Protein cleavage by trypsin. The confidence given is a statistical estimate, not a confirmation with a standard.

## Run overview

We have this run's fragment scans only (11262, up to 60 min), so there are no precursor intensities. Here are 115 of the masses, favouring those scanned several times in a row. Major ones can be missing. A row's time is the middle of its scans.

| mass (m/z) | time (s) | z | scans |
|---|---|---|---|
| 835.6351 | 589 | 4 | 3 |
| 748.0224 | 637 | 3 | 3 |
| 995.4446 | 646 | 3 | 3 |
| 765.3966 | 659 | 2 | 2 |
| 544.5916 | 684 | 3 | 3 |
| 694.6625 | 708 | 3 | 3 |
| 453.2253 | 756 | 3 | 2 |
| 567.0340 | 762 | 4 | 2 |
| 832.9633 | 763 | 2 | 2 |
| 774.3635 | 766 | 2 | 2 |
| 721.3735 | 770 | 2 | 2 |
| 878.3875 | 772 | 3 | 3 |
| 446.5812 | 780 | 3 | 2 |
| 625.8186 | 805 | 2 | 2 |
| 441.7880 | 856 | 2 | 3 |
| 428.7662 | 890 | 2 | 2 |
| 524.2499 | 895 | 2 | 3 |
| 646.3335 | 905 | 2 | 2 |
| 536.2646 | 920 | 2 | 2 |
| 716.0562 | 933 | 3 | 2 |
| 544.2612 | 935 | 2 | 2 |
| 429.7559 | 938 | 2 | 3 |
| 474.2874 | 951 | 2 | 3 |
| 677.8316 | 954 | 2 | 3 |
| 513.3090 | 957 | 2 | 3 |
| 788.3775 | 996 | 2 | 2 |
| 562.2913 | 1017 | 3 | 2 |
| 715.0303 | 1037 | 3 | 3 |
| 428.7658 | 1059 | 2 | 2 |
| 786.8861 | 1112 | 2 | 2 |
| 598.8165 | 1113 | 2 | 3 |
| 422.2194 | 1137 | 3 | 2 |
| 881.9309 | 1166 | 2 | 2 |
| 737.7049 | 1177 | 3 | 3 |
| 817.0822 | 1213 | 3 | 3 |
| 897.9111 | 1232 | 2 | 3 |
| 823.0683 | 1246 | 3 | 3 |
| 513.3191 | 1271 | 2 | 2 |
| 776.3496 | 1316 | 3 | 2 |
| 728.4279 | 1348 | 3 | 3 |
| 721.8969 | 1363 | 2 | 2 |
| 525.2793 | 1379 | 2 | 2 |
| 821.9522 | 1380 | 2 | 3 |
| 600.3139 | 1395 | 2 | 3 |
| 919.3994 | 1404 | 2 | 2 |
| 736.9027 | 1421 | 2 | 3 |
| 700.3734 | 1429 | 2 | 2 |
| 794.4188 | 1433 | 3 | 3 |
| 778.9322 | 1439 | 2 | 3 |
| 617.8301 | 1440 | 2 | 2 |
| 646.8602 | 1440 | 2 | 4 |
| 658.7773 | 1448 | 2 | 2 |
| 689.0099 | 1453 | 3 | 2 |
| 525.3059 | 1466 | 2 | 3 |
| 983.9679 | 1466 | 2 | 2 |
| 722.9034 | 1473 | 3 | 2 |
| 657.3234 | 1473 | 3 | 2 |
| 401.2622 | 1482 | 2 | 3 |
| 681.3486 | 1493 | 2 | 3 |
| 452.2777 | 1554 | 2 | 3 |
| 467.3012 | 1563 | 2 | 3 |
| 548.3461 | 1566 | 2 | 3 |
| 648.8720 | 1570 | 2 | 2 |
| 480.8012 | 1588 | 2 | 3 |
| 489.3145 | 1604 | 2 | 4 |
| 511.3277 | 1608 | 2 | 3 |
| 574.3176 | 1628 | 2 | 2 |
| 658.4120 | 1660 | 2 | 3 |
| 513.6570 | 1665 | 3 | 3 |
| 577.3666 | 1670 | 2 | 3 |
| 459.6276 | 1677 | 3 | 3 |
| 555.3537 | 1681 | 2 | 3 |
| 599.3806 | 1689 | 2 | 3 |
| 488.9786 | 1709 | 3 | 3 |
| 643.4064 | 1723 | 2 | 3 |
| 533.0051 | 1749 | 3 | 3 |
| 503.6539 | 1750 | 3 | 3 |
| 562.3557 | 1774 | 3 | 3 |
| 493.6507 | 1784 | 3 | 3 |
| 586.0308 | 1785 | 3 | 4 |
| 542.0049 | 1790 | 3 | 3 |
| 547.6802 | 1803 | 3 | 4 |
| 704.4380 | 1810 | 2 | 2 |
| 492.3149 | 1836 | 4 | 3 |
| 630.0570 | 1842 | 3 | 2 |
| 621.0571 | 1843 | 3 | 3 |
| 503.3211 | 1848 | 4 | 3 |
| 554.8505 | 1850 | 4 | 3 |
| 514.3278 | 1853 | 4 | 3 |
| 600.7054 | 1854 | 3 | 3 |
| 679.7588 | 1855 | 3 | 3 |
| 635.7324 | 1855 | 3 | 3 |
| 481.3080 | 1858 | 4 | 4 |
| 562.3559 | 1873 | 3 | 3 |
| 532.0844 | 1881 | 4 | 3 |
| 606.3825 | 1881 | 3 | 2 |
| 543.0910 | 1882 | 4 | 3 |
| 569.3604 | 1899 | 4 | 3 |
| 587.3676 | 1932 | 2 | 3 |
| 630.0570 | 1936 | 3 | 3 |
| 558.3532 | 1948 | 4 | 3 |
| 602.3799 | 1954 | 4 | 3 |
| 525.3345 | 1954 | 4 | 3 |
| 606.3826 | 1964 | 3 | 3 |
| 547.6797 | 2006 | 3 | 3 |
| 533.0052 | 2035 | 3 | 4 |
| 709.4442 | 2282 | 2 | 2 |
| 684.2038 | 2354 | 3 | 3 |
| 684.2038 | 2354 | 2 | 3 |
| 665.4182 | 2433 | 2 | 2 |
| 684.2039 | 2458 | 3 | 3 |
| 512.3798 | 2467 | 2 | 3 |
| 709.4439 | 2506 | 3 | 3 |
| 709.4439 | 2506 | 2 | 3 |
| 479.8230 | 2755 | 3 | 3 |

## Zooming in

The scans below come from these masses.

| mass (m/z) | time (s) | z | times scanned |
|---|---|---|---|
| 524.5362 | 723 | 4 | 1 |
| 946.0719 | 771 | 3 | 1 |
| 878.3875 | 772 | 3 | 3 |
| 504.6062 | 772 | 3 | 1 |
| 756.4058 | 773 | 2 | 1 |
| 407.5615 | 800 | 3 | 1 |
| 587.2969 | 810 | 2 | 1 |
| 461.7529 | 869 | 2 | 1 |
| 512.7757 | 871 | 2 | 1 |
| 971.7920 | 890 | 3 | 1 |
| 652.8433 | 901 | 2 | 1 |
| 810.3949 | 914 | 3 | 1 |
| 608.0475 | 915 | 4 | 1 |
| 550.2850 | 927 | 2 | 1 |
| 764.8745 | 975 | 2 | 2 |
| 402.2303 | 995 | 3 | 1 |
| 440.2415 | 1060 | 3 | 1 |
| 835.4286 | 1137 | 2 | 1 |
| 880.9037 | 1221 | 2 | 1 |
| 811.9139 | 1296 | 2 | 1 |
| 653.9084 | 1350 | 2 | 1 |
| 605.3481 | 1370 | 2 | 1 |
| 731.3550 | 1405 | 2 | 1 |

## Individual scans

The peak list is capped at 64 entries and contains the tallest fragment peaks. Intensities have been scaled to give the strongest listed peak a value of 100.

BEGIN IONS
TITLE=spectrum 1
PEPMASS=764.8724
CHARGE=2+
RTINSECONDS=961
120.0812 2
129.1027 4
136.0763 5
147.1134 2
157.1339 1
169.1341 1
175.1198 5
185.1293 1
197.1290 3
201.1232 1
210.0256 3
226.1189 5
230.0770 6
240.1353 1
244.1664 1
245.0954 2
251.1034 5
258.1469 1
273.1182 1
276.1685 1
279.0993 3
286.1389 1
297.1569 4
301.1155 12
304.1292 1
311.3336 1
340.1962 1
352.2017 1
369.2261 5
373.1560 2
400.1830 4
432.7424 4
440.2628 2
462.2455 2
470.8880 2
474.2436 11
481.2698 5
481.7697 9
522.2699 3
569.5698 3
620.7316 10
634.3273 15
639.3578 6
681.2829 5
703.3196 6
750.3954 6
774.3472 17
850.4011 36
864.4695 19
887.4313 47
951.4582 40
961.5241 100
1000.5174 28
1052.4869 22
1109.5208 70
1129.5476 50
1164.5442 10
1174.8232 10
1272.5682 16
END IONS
Fragment ions:
175.12,y1 +R
474.24,y4 +QGN
703.32,y6 +ND
774.35,y7 +A
887.43,y8 +I
1000.52,y9 +I
1129.55,y10 +E
230.08,b2 +ND
301.12,b3 +A
400.18,b4 +V
273.12,a3
286.14,DAV internal
Candidate: NDAVEIIANDQGNR
Match confidence: confident, 99%

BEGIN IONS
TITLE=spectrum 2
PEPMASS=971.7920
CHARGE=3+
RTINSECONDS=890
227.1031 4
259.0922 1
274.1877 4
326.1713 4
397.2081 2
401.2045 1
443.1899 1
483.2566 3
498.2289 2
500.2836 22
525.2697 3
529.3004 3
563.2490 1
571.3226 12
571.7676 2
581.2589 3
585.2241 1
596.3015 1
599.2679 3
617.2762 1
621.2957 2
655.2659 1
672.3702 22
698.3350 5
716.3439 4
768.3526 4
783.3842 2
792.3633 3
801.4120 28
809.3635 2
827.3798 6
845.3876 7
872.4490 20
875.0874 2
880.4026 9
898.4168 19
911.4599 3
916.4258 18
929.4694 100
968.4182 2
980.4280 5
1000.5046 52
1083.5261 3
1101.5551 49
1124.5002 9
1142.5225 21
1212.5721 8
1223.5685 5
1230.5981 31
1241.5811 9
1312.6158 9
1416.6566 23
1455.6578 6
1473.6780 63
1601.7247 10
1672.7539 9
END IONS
Fragment ions:
274.19,y2 +VR
500.28,y4 +PE
571.32,y5 +A
672.37,y6 +T
801.41,y7 +E
401.20,y7 2+
872.45,y8 +A
929.47,y9 +G
1000.50,y10 +A
1101.56,y11 +T
1230.60,y12 +E
1416.66,y14 +GE
1473.68,y15 +G
1601.72,y16 +Q
1672.75,y17 +A
259.09,b2 +EE
617.28,b5 +EKT
716.34,b6 +V
845.39,b7 +E
916.43,b8 +A
1142.52,b10 +PE
571.77,b10 2+
1241.58,b11 +V
621.30,b11 2+
1312.62,b12 +A
483.26,y4-NH3
783.38,y7-H2O
911.46,y9-H2O
1083.53,y11-H2O
1212.57,y12-H2O
1455.66,y15-H2O
792.36,y16-H2O 2+
599.27,b5-H2O
698.34,b6-H2O
827.38,b7-H2O
898.42,b8-H2O
1124.50,b10-H2O
563.25,b10-NH3 2+
1223.57,b11-H2O
227.10,PE internal
326.17,PEV internal
397.21,VEAP internal
525.27,PEVAQ internal
Candidate: EEEKTVEAPEVAQGGEETAGAETAPEVR
Match confidence: confident, 99%

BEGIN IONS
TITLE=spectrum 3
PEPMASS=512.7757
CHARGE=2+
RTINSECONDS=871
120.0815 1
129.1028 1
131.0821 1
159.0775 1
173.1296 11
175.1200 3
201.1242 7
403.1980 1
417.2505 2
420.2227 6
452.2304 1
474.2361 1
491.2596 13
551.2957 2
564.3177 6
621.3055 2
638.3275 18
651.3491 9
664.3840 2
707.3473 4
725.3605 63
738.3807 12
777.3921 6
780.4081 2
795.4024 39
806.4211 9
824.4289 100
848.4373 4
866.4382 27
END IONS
Fragment ions:
175.12,y1 +R
420.22,y4 +GTS
491.26,y5 +A
638.33,y6 +F
725.36,y7 +S
824.43,y8 +V
201.12,b2 +TV
403.20,y4-NH3
474.24,y5-NH3
621.31,y6-NH3
707.35,y7-H2O
806.42,y8-H2O
173.13,a2
131.08,GT-CO internal
159.08,GT internal
120.08,imm. F
Candidate: TVVSFAGTSR
Match confidence: confident, 99%

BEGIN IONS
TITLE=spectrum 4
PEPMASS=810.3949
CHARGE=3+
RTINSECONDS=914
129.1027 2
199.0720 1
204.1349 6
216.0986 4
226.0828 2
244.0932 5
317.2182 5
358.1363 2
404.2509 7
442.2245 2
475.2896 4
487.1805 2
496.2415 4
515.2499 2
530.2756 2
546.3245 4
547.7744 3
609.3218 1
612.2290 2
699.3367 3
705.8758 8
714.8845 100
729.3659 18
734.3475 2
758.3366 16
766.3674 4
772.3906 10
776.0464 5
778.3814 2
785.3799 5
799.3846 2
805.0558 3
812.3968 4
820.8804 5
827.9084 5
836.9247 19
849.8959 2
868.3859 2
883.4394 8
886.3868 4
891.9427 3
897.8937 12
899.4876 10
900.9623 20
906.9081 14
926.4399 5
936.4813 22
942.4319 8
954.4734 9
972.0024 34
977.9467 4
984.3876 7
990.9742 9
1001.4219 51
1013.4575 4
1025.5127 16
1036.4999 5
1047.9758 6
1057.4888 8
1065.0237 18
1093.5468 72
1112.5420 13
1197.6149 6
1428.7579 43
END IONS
Fragment ions:
204.13,y2 +GK
317.22,y3 +L
404.25,y4 +S
475.29,y5 +A
546.32,y6 +A
899.49,y10
1428.76,y14
714.88,y14 2+
772.39,y15 2+ +D
836.92,y16 2+ +E
900.96,y17 2+ +K
936.48,y18 2+ +A
972.00,y19 2+ +A
1065.02,y21 2+ +GE
1093.55,y22 2+ +G
729.37,y22 3+
244.09,b2 +NE
358.14,b4 +GG
487.18,b5 +E
886.39,b9
1001.42,b10 +D
849.90,b16 2+
906.91,b17 2+ +N
942.43,b18 2+ +A
977.95,b19 2+ +A
1013.46,b20 2+ +A
129.10,y1-H2O
705.88,y14-H2O 2+
827.91,y16-H2O 2+
891.94,y17-H2O 2+
226.08,b2-H2O
612.23,b7-NH3
868.39,b9-H2O
984.39,b10-NH3
897.89,b17-H2O 2+
1047.98,b21-H2O 2+
216.10,a2
530.28,PFRE internal
Candidate: NEGGEAAKEDPFREPANAAASLGK
Match confidence: confident, 99%

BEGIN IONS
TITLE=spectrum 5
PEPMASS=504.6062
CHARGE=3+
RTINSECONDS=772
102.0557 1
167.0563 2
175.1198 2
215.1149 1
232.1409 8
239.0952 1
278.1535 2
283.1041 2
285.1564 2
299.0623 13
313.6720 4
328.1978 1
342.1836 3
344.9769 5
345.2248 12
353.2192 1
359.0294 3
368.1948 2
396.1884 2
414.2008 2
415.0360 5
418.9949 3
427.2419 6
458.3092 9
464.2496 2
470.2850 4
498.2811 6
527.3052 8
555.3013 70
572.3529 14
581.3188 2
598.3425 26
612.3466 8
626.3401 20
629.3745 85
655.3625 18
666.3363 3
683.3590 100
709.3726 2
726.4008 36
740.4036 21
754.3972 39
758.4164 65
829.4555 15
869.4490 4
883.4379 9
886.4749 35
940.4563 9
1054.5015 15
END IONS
Fragment ions:
175.12,y1 +R
232.14,y2 +G
345.22,y3 +I
458.31,y4 +L
572.35,y5 +N
629.37,y6 +G
758.42,y7 +E
829.46,y8 +A
886.47,y9 +G
427.24,b5
498.28,b6 +A
555.30,b7 +G
278.15,b7 2+
626.34,b8 +A
313.67,b8 2+
683.36,b9 +G
342.18,b9 2+
754.40,b10 +A
883.44,b11 +E
940.46,b12 +G
1054.50,b13 +N
215.11,y2-NH3
328.20,y3-NH3
612.35,y6-NH3
740.40,y7-H2O
869.45,y9-NH3
666.34,b9-NH3
470.29,a6
527.31,a7
598.34,a8
655.36,a9
726.40,a10
285.16,GNL internal
414.20,EGNL internal
102.06,imm. E
Candidate: RGVGGAGAGAEGNLIGR
Match confidence: confident, 99%

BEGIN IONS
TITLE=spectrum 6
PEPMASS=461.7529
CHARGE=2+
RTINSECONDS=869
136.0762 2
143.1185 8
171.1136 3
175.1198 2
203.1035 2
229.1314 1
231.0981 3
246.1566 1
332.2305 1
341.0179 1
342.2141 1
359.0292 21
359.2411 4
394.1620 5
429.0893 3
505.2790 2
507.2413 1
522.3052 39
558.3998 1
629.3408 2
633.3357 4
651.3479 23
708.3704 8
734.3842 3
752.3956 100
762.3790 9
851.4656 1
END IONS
Fragment ions:
175.12,y1 +R
246.16,y2 +A
359.24,y3 +L
522.31,y4 +Y
651.35,y5 +E
752.40,y6 +T
851.47,y7 +V
171.11,b2 +AV
229.13,y2-NH3
342.21,y3-NH3
505.28,y4-NH3
633.34,y5-H2O
734.38,y6-H2O
143.12,a2
203.10,TE-CO internal
231.10,TE internal
394.16,TEY internal
136.08,imm. Y
Candidate: AVTEYLAR
Match confidence: confident, 99%

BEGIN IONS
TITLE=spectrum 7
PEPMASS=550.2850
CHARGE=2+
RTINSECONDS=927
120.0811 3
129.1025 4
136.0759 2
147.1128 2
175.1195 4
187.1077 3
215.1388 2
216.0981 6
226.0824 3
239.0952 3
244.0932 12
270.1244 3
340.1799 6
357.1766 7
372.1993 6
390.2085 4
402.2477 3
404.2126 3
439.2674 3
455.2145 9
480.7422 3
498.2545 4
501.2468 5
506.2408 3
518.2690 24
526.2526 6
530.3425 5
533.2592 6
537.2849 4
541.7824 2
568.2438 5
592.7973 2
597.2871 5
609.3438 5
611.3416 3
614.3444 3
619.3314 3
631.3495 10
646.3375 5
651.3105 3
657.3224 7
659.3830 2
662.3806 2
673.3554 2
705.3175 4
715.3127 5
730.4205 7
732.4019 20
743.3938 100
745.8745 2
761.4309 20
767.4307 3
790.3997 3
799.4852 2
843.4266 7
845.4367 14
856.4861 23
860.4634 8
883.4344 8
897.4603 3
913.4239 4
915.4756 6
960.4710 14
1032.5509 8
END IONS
Fragment ions:
147.11,y1 +K
404.21,y4 +DAA
533.26,y5 +E
646.34,y6 +L
743.39,y7 +P
372.20,y7 2+
856.49,y8 +L
244.09,b2 +NE
357.18,b3 +L
129.10,y1-H2O
226.08,b2-H2O
216.10,a2
455.21,PLED internal
526.25,PLEDA internal
597.29,PLEDAA internal
Candidate: NELPLEDAAK
Match confidence: confident, 99%
Likely interfering peptide: KYEM(+15.99)FAQTLQQSR [z=3] - y1 175.12, y3 390.21, y4 518.27, b4 568.24, y5 631.35, b5 715.31, y6 732.40, y7 860.46

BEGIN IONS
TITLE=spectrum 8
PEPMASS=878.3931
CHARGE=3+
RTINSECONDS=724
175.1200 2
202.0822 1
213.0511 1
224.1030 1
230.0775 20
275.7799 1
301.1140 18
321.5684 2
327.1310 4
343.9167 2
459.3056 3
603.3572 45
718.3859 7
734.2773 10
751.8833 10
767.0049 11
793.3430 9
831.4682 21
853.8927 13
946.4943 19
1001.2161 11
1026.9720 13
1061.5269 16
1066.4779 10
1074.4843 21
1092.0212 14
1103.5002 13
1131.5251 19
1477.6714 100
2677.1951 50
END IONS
Fragment ions:
175.12,y1 +R
459.31,y4 +GVK
603.36,y6 +GS
718.39,y7 +D
831.47,y8 +L
946.49,y9 +D
1061.53,y10 +D
1477.67,y15
853.89,y17 2+ +TQ
1074.48,y21 2+
1131.53,y23 2+ +GG
230.08,b2 +DN
301.11,b3 +A
213.05,b2-NH3
202.08,a2
Candidate: DNAAGGPSEQTQGGNSTDDLDGSGVKR
Match confidence: confident, 99%

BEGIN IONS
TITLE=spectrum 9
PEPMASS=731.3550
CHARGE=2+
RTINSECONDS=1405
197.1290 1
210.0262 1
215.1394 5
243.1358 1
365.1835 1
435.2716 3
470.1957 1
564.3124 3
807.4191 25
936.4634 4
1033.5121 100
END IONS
Fragment ions:
435.27,y3 +LFR
564.31,y4 +E
807.42,y6 +GW
936.46,y7 +E
1033.51,y8 +P
243.14,b2 +EL
215.14,a2
Candidate: ELADPEGWELFR
Match confidence: confident, 99%

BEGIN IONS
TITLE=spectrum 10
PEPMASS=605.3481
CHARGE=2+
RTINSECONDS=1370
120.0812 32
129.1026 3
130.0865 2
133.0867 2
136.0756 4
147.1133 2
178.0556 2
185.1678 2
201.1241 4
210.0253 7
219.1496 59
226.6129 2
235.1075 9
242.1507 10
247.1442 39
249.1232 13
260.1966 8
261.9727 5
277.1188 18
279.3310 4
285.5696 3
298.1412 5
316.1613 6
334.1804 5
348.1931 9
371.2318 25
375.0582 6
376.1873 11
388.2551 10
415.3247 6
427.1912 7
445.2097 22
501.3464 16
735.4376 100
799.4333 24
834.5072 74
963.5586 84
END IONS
Fragment ions:
147.11,y1 +K
260.20,y2 +L
388.26,y3 +Q
501.35,y4 +I
735.44,y6 +SF
834.51,y7 +V
963.56,y8 +E
247.14,b2 +VF
376.19,b3 +E
129.10,y1-H2O
130.09,y1-NH3
371.23,y3-NH3
219.15,a2
348.19,a3
235.11,SF internal
242.15,IQ internal
249.12,FE-CO internal
277.12,FE internal
120.08,imm. F
Candidate: VFEVSFIQLK
Match confidence: confident, 99%

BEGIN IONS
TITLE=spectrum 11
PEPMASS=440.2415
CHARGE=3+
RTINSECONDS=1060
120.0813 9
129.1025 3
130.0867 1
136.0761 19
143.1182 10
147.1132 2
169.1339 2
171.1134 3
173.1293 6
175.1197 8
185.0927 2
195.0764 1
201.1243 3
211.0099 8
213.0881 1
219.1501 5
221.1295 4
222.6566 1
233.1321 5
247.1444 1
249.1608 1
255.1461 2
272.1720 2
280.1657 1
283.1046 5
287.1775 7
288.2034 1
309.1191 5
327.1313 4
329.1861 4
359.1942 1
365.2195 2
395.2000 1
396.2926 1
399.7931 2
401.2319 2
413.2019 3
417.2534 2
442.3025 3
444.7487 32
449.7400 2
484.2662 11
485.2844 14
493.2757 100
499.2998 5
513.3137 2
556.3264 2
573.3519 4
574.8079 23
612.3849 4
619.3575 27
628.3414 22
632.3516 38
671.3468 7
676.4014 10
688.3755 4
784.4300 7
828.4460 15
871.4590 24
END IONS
Fragment ions:
175.12,y1 +R
222.66,y3 2+ +LR
573.35,y4 +E
287.18,y4 2+
688.38,y5 +D
401.23,y6 2+ +L
444.75,y7 2+ +S
493.28,y8 2+ +P
329.19,y8 3+
574.81,y9 2+ +Y
171.11,b2 +GI
556.33,y4-NH3
671.35,y5-NH3
784.43,y6-NH3
871.46,y7-NH3
484.27,y8-H2O 2+
143.12,a2
173.13,SL-CO internal
185.09,PS internal
201.12,SL internal
413.20,PSLD internal
136.08,imm. Y
Candidate: GIYPSLDELRR
Match confidence: confident, 99%

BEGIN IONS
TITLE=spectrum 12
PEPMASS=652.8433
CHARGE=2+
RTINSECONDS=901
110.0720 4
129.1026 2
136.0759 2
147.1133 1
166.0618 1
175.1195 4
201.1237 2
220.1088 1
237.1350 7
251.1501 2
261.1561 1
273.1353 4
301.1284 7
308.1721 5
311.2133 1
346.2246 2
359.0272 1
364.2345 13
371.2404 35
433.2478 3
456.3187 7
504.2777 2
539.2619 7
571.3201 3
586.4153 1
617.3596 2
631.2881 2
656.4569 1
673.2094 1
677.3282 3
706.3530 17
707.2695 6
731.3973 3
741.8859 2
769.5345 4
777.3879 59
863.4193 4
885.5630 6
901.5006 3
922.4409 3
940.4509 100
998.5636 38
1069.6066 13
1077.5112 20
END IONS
Fragment ions:
175.12,y1 +R
371.24,y3 +PV
706.35,y6 +GYD
777.39,y7 +A
940.45,y8 +Y
1077.51,y9 +H
539.26,y9 2+
364.23,b3 +ILH
922.44,y8-H2O
346.22,b3-H2O
251.15,LH internal
273.14,HY-CO internal
301.13,HY internal
110.07,imm. H
136.08,imm. Y
Candidate: ILHYAGYDPVR at M+1
Match confidence: confident, 99%

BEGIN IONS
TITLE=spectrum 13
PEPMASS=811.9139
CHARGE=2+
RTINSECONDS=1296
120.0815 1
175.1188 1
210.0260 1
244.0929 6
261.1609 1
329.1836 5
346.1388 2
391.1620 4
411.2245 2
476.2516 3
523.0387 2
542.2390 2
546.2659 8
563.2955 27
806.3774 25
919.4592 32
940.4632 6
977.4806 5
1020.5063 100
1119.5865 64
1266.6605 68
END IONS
Fragment ions:
175.12,y1 +R
563.30,y5
806.38,y7 +NE
919.46,y8 +L
1020.51,y9 +T
1119.59,y10 +V
1266.66,y11 +F
244.09,b3 +AGD
546.27,y5-NH3
261.16,IF internal
329.18,TLN internal
120.08,imm. F
Candidate: AGDIFVTLNEPSGFR
Match confidence: confident, 99%

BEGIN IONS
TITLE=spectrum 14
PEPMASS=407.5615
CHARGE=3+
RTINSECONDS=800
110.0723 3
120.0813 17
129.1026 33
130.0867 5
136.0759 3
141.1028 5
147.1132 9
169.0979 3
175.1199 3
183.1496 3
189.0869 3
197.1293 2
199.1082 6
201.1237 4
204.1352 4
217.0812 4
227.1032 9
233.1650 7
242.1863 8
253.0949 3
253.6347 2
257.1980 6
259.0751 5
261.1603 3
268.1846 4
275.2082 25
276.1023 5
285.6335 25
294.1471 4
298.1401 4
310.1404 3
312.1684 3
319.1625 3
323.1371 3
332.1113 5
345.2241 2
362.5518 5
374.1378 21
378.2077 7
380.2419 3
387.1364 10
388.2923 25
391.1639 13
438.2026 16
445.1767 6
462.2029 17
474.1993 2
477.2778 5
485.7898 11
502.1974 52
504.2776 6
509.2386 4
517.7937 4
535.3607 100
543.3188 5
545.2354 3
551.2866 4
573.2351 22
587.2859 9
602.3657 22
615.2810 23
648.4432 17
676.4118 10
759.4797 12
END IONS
Fragment ions:
147.11,y1 +K
275.21,y2 +K
388.29,y3 +L
535.36,y4 +F
268.18,y4 2+
648.44,y5 +I
169.10,b2 +AP
298.14,b3 +E
445.18,b4 +M(+15.99)
573.24,b5 +Q
129.10,y1-H2O
130.09,y1-NH3
257.20,y2-H2O
759.48,y6-NH3
380.24,y6-NH3 2+
517.79,y8-H2O 2+
509.24,b5-CH4SO
141.10,a2
374.14,PEM(+15.99) internal
502.20,PEM(+15.99)Q internal
615.28,PEM(+15.99)QI internal
120.08,imm. F
Candidate: APEM(+15.99)QIFLKK
Match confidence: confident, 99%

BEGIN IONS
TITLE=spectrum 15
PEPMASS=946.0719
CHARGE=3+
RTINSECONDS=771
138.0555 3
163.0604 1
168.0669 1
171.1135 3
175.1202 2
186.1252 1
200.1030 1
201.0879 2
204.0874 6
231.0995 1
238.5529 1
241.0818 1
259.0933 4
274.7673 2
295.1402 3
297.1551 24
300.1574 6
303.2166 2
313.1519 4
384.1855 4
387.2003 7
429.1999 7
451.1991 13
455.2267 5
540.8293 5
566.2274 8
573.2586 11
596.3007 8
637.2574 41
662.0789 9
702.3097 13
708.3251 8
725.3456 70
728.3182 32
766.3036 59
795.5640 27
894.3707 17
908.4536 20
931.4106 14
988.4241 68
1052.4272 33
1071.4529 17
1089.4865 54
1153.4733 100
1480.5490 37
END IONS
Fragment ions:
175.12,y1 +R
451.20,y3 +M(+15.99)E
566.23,y4 +D
637.26,y5 +A
766.30,y6 +E
894.37,y7 +Q
1052.43,y9 +GT
1153.47,y10 +T
171.11,b2 +VA
300.16,b3 +E
429.20,b4 +E
725.35,b7 +PAQ
387.20,y3-CH4SO
702.31,y6-CH4SO
931.41,y8-CH4SO
1089.49,y10-CH4SO
708.33,b7-NH3
200.10,AQ internal
201.09,AE internal
231.10,EE-CO internal
241.08,EE-H2O internal
259.09,EE internal
295.14,QPS-H2O internal
297.16,PAQ internal
313.15,QPS internal
455.23,PSQAA internal
Candidate: VAEEPAQPSQAAGTDAC(+57.02)TGTQEADM(+15.99)ER
Match confidence: probable, 90%

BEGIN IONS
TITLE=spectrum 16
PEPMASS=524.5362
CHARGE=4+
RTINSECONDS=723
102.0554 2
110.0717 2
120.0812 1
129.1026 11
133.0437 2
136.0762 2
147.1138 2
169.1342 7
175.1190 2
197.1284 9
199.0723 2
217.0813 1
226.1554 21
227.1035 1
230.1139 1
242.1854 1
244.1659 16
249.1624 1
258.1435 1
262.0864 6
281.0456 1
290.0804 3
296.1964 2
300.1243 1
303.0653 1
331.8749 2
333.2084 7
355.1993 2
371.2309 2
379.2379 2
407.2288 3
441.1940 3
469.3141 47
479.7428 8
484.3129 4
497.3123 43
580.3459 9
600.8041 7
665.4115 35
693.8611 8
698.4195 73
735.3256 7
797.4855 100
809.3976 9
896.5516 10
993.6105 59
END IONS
Fragment ions:
147.11,y1 +K
244.17,y2 +P
469.31,y4 +PK
698.42,y6 +TQ
797.49,y7 +V
896.55,y8 +V
993.61,y9 +P
497.31,y9 2+
331.87,y9 3+
242.19,b2 +IK
371.23,b3 +E
484.31,b4 +L
407.23,b7 2+ +NNT
129.10,y1-H2O
226.16,y2-H2O
580.35,b5-H2O
169.13,PV-CO internal
197.13,PV internal
227.10,EP internal
230.11,TQ internal
258.14,KE internal
262.09,TC(+57.02) internal
290.08,C(+57.02)E internal
296.20,PVV internal
102.06,imm. E
133.04,imm. C(cam)
Candidate: IKELNNTC(+57.02)EPVVTQPKPK
Match confidence: confident, 99%

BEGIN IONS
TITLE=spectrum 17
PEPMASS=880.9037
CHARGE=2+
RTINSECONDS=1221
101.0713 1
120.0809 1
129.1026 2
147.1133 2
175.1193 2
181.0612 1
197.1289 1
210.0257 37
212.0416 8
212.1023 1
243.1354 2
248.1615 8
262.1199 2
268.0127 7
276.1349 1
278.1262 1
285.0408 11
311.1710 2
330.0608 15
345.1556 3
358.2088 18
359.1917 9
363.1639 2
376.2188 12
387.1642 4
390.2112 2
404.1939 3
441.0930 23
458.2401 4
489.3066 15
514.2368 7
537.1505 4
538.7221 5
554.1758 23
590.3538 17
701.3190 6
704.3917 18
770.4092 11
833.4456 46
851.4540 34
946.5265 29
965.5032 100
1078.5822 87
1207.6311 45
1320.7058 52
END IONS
Fragment ions: -
Candidate: unknown

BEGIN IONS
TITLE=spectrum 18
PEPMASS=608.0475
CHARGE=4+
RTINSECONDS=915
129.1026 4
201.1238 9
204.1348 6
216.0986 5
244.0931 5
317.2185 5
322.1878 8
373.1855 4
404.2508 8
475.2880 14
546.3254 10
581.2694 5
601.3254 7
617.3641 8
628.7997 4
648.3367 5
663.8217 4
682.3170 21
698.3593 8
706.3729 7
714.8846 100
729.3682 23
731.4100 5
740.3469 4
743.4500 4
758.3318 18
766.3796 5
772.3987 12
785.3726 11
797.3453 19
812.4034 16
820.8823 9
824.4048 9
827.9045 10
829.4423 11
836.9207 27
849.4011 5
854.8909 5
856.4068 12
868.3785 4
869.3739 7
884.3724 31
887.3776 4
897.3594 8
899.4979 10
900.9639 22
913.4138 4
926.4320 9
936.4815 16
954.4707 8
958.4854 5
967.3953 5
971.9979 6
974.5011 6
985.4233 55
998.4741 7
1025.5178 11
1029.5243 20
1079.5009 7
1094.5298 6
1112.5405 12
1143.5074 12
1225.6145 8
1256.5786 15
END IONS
Same neutral mass as scan 4, in a different charge state and at about the same time. Shared peaks include scan 4's y10, y14 2+, y15 2+, y16 2+, y17 2+, y18 2+, y19 2+ and y22 3+.
Fragment ions:
204.13,y2 +GK
317.22,y3 +L
404.25,y4 +S
475.29,y5 +A
546.33,y6 +A
617.36,y7 +A
731.41,y8 +N
899.50,y10 +PA
714.88,y14 2+
772.40,y15 2+ +D
836.92,y16 2+ +E
900.96,y17 2+ +K
936.48,y18 2+ +A
972.00,y19 2+ +A
648.34,y19 3+
729.37,y22 3+ +GGE
244.09,b2 +NE
129.10,y1-H2O
706.37,y14-NH3 2+
868.38,b9-H2O
216.10,a2
201.12,SL internal
698.36,PFREPA internal
Candidate: NEGGEAAKEDPFREPANAAASLGK
Match confidence: confident, 99%

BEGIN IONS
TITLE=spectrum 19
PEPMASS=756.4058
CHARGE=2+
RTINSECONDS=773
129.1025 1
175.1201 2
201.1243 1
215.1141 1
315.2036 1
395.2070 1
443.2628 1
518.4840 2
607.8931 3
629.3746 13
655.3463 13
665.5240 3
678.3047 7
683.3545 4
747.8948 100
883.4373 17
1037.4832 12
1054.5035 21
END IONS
The same neutral mass as scan 5, in a different charge state and at about the same time. The peaks in common include scan 5's b9, b11, b13, y1 and y6.
Fragment ions:
175.12,y1 +R
629.37,y6
683.35,b9
883.44,b11 +AE
1054.50,b13 +GN
215.11,y2-NH3
1037.48,b13-NH3
747.89,prec-NH3 2+
Candidate: RGVGGAGAGAEGNLIGR
Match confidence: probable, 90%

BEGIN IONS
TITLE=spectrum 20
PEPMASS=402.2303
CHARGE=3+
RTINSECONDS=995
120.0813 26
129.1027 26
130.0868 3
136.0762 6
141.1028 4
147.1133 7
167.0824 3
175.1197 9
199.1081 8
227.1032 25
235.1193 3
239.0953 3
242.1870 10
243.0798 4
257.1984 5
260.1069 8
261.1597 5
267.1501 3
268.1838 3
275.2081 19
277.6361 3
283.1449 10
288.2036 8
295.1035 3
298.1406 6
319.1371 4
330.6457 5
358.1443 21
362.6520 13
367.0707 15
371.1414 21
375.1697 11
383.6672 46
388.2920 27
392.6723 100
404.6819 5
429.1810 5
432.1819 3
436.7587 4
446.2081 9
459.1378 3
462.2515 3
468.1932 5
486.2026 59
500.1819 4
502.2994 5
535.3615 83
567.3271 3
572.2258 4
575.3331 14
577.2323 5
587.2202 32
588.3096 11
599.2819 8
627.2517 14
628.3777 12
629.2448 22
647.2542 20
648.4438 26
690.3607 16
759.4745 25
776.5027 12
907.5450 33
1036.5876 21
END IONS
Against scan 14, this peptide measures about 15.99 Da lighter. The peaks in common include scan 14's b3, y1, y2, y3, y4, y4 2+ and y5. Shifted by that mass: scan 14's b4 to 429.18.
Fragment ions:
147.11,y1 +K
275.21,y2 +K
388.29,y3 +L
535.36,y4 +F
268.18,y4 2+
648.44,y5 +I
776.50,y6 +Q
907.55,y7 +M
1036.59,y8 +E
567.33,y9 2+ +P
298.14,b3 +APE
429.18,b4 +M
129.10,y1-H2O
130.09,y1-NH3
257.20,y2-H2O
759.47,y6-NH3
141.10,a2
358.14,PEM internal
486.20,PEMQ internal
502.30,QIFL internal
120.08,imm. F
Candidate: APEMQIFLKK
Match confidence: confident, 99%

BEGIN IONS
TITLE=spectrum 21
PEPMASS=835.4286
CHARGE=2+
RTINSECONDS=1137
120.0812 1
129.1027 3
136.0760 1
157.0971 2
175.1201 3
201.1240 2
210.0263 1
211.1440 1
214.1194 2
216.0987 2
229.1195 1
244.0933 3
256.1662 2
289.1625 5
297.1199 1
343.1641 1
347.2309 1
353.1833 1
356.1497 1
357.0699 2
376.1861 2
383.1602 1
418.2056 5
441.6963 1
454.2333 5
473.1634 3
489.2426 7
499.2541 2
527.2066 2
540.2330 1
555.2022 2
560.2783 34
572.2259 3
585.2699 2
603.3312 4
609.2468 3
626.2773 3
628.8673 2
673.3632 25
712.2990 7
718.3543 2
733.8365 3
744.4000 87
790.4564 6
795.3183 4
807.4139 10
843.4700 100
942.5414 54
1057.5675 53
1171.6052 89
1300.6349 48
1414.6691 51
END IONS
Fragment ions:
175.12,y1 +R
289.16,y3 +GG
418.21,y4 +E
489.24,y5 +A
560.28,y6 +A
673.36,y7 +I
744.40,y8 +A
843.47,y9 +V
942.54,y10 +V
1057.57,y11 +D
1171.61,y12 +N
1300.63,y13 +E
157.10,b2 +GV
256.17,b3 +V
499.25,b5 +NE
353.18,b4-NH3
129.10,a2
214.12,VN internal
216.10,NE-CO internal
244.09,NE internal
343.16,VNE internal
473.16,NEND internal
Candidate: GVVNENDVVAIAAEGGR
Match confidence: confident, 99%

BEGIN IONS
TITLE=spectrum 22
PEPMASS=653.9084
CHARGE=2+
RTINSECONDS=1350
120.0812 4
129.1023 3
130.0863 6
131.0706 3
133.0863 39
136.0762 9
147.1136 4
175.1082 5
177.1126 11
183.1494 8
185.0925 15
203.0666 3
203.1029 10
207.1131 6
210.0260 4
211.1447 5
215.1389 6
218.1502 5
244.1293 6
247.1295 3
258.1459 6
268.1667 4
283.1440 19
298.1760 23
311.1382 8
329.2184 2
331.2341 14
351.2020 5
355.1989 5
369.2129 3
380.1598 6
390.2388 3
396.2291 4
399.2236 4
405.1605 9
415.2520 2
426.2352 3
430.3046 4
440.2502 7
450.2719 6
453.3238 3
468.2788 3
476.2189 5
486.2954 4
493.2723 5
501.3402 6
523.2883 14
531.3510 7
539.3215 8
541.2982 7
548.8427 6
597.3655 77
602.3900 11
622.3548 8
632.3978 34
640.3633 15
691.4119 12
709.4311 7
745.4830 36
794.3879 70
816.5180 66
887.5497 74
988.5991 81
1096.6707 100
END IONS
Fragment ions:
147.11,y1 +K
501.34,y4 +LLQ
602.39,y5 +T
1096.67,y10
548.84,y10 2+
597.37,y11 2+ +P
211.14,b2 +LP
493.27,b5 +PNA
129.10,y1-H2O
130.09,y1-NH3
258.15,y2-NH3
183.15,a2
Candidate: LPPNALVTLLQK
Match confidence: confident, 98%

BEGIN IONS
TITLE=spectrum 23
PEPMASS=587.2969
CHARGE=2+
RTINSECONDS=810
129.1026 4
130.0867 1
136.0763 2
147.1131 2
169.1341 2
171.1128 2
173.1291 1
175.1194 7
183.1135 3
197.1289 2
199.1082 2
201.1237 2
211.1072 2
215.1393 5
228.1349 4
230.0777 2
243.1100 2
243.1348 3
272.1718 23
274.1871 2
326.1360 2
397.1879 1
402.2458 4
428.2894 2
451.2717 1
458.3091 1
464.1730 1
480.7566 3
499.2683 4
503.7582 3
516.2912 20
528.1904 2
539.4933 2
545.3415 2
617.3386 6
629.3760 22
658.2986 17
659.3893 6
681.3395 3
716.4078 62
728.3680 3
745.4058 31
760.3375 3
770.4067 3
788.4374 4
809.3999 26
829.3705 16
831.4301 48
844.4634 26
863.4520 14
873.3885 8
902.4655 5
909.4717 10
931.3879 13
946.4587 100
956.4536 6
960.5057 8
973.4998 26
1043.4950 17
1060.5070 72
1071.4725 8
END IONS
Fragment ions:
175.12,y1 +R
274.19,y2 +V
402.25,y3 +Q
516.29,y4 +N
629.38,y5 +L
716.41,y6 +S
831.43,y7 +D
946.46,y8 +D
1060.51,y9 +N
228.13,b2 +LN
658.30,b6
499.27,y4-NH3
211.11,b2-NH3
326.14,b3-NH3
528.19,b5-NH3
173.13,SL-CO internal
183.11,SL-H2O internal
201.12,SL internal
230.08,ND internal
243.11,NQ internal
Candidate: LNDDSLNQVR
Match confidence: confident, 99%

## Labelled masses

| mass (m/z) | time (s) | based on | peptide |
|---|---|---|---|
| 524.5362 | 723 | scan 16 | IKELNNTC(+57.02)EPVVTQPKPK |
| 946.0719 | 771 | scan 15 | VAEEPAQPSQAAGTDAC(+57.02)TGTQEADM(+15.99)ER |
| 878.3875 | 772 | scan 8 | DNAAGGPSEQTQGGNSTDDLDGSGVKR |
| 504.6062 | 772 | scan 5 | RGVGGAGAGAEGNLIGR |
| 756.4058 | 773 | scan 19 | RGVGGAGAGAEGNLIGR |
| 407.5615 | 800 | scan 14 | APEM(+15.99)QIFLKK |
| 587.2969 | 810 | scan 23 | LNDDSLNQVR |
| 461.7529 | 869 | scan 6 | AVTEYLAR |
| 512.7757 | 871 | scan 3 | TVVSFAGTSR |
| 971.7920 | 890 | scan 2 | EEEKTVEAPEVAQGGEETAGAETAPEVR |
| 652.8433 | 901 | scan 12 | ILHYAGYDPVR at M+1 |
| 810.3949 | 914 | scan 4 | NEGGEAAKEDPFREPANAAASLGK |
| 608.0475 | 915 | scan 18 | NEGGEAAKEDPFREPANAAASLGK |
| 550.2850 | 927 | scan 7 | NELPLEDAAK |
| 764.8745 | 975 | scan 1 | NDAVEIIANDQGNR |
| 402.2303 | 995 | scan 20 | APEMQIFLKK |
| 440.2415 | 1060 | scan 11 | GIYPSLDELRR |
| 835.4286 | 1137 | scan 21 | GVVNENDVVAIAAEGGR |
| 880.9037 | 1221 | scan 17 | unknown |
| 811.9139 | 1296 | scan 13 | AGDIFVTLNEPSGFR |
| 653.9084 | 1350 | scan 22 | LPPNALVTLLQK |
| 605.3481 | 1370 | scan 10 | VFEVSFIQLK |
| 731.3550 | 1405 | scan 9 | ELADPEGWELFR |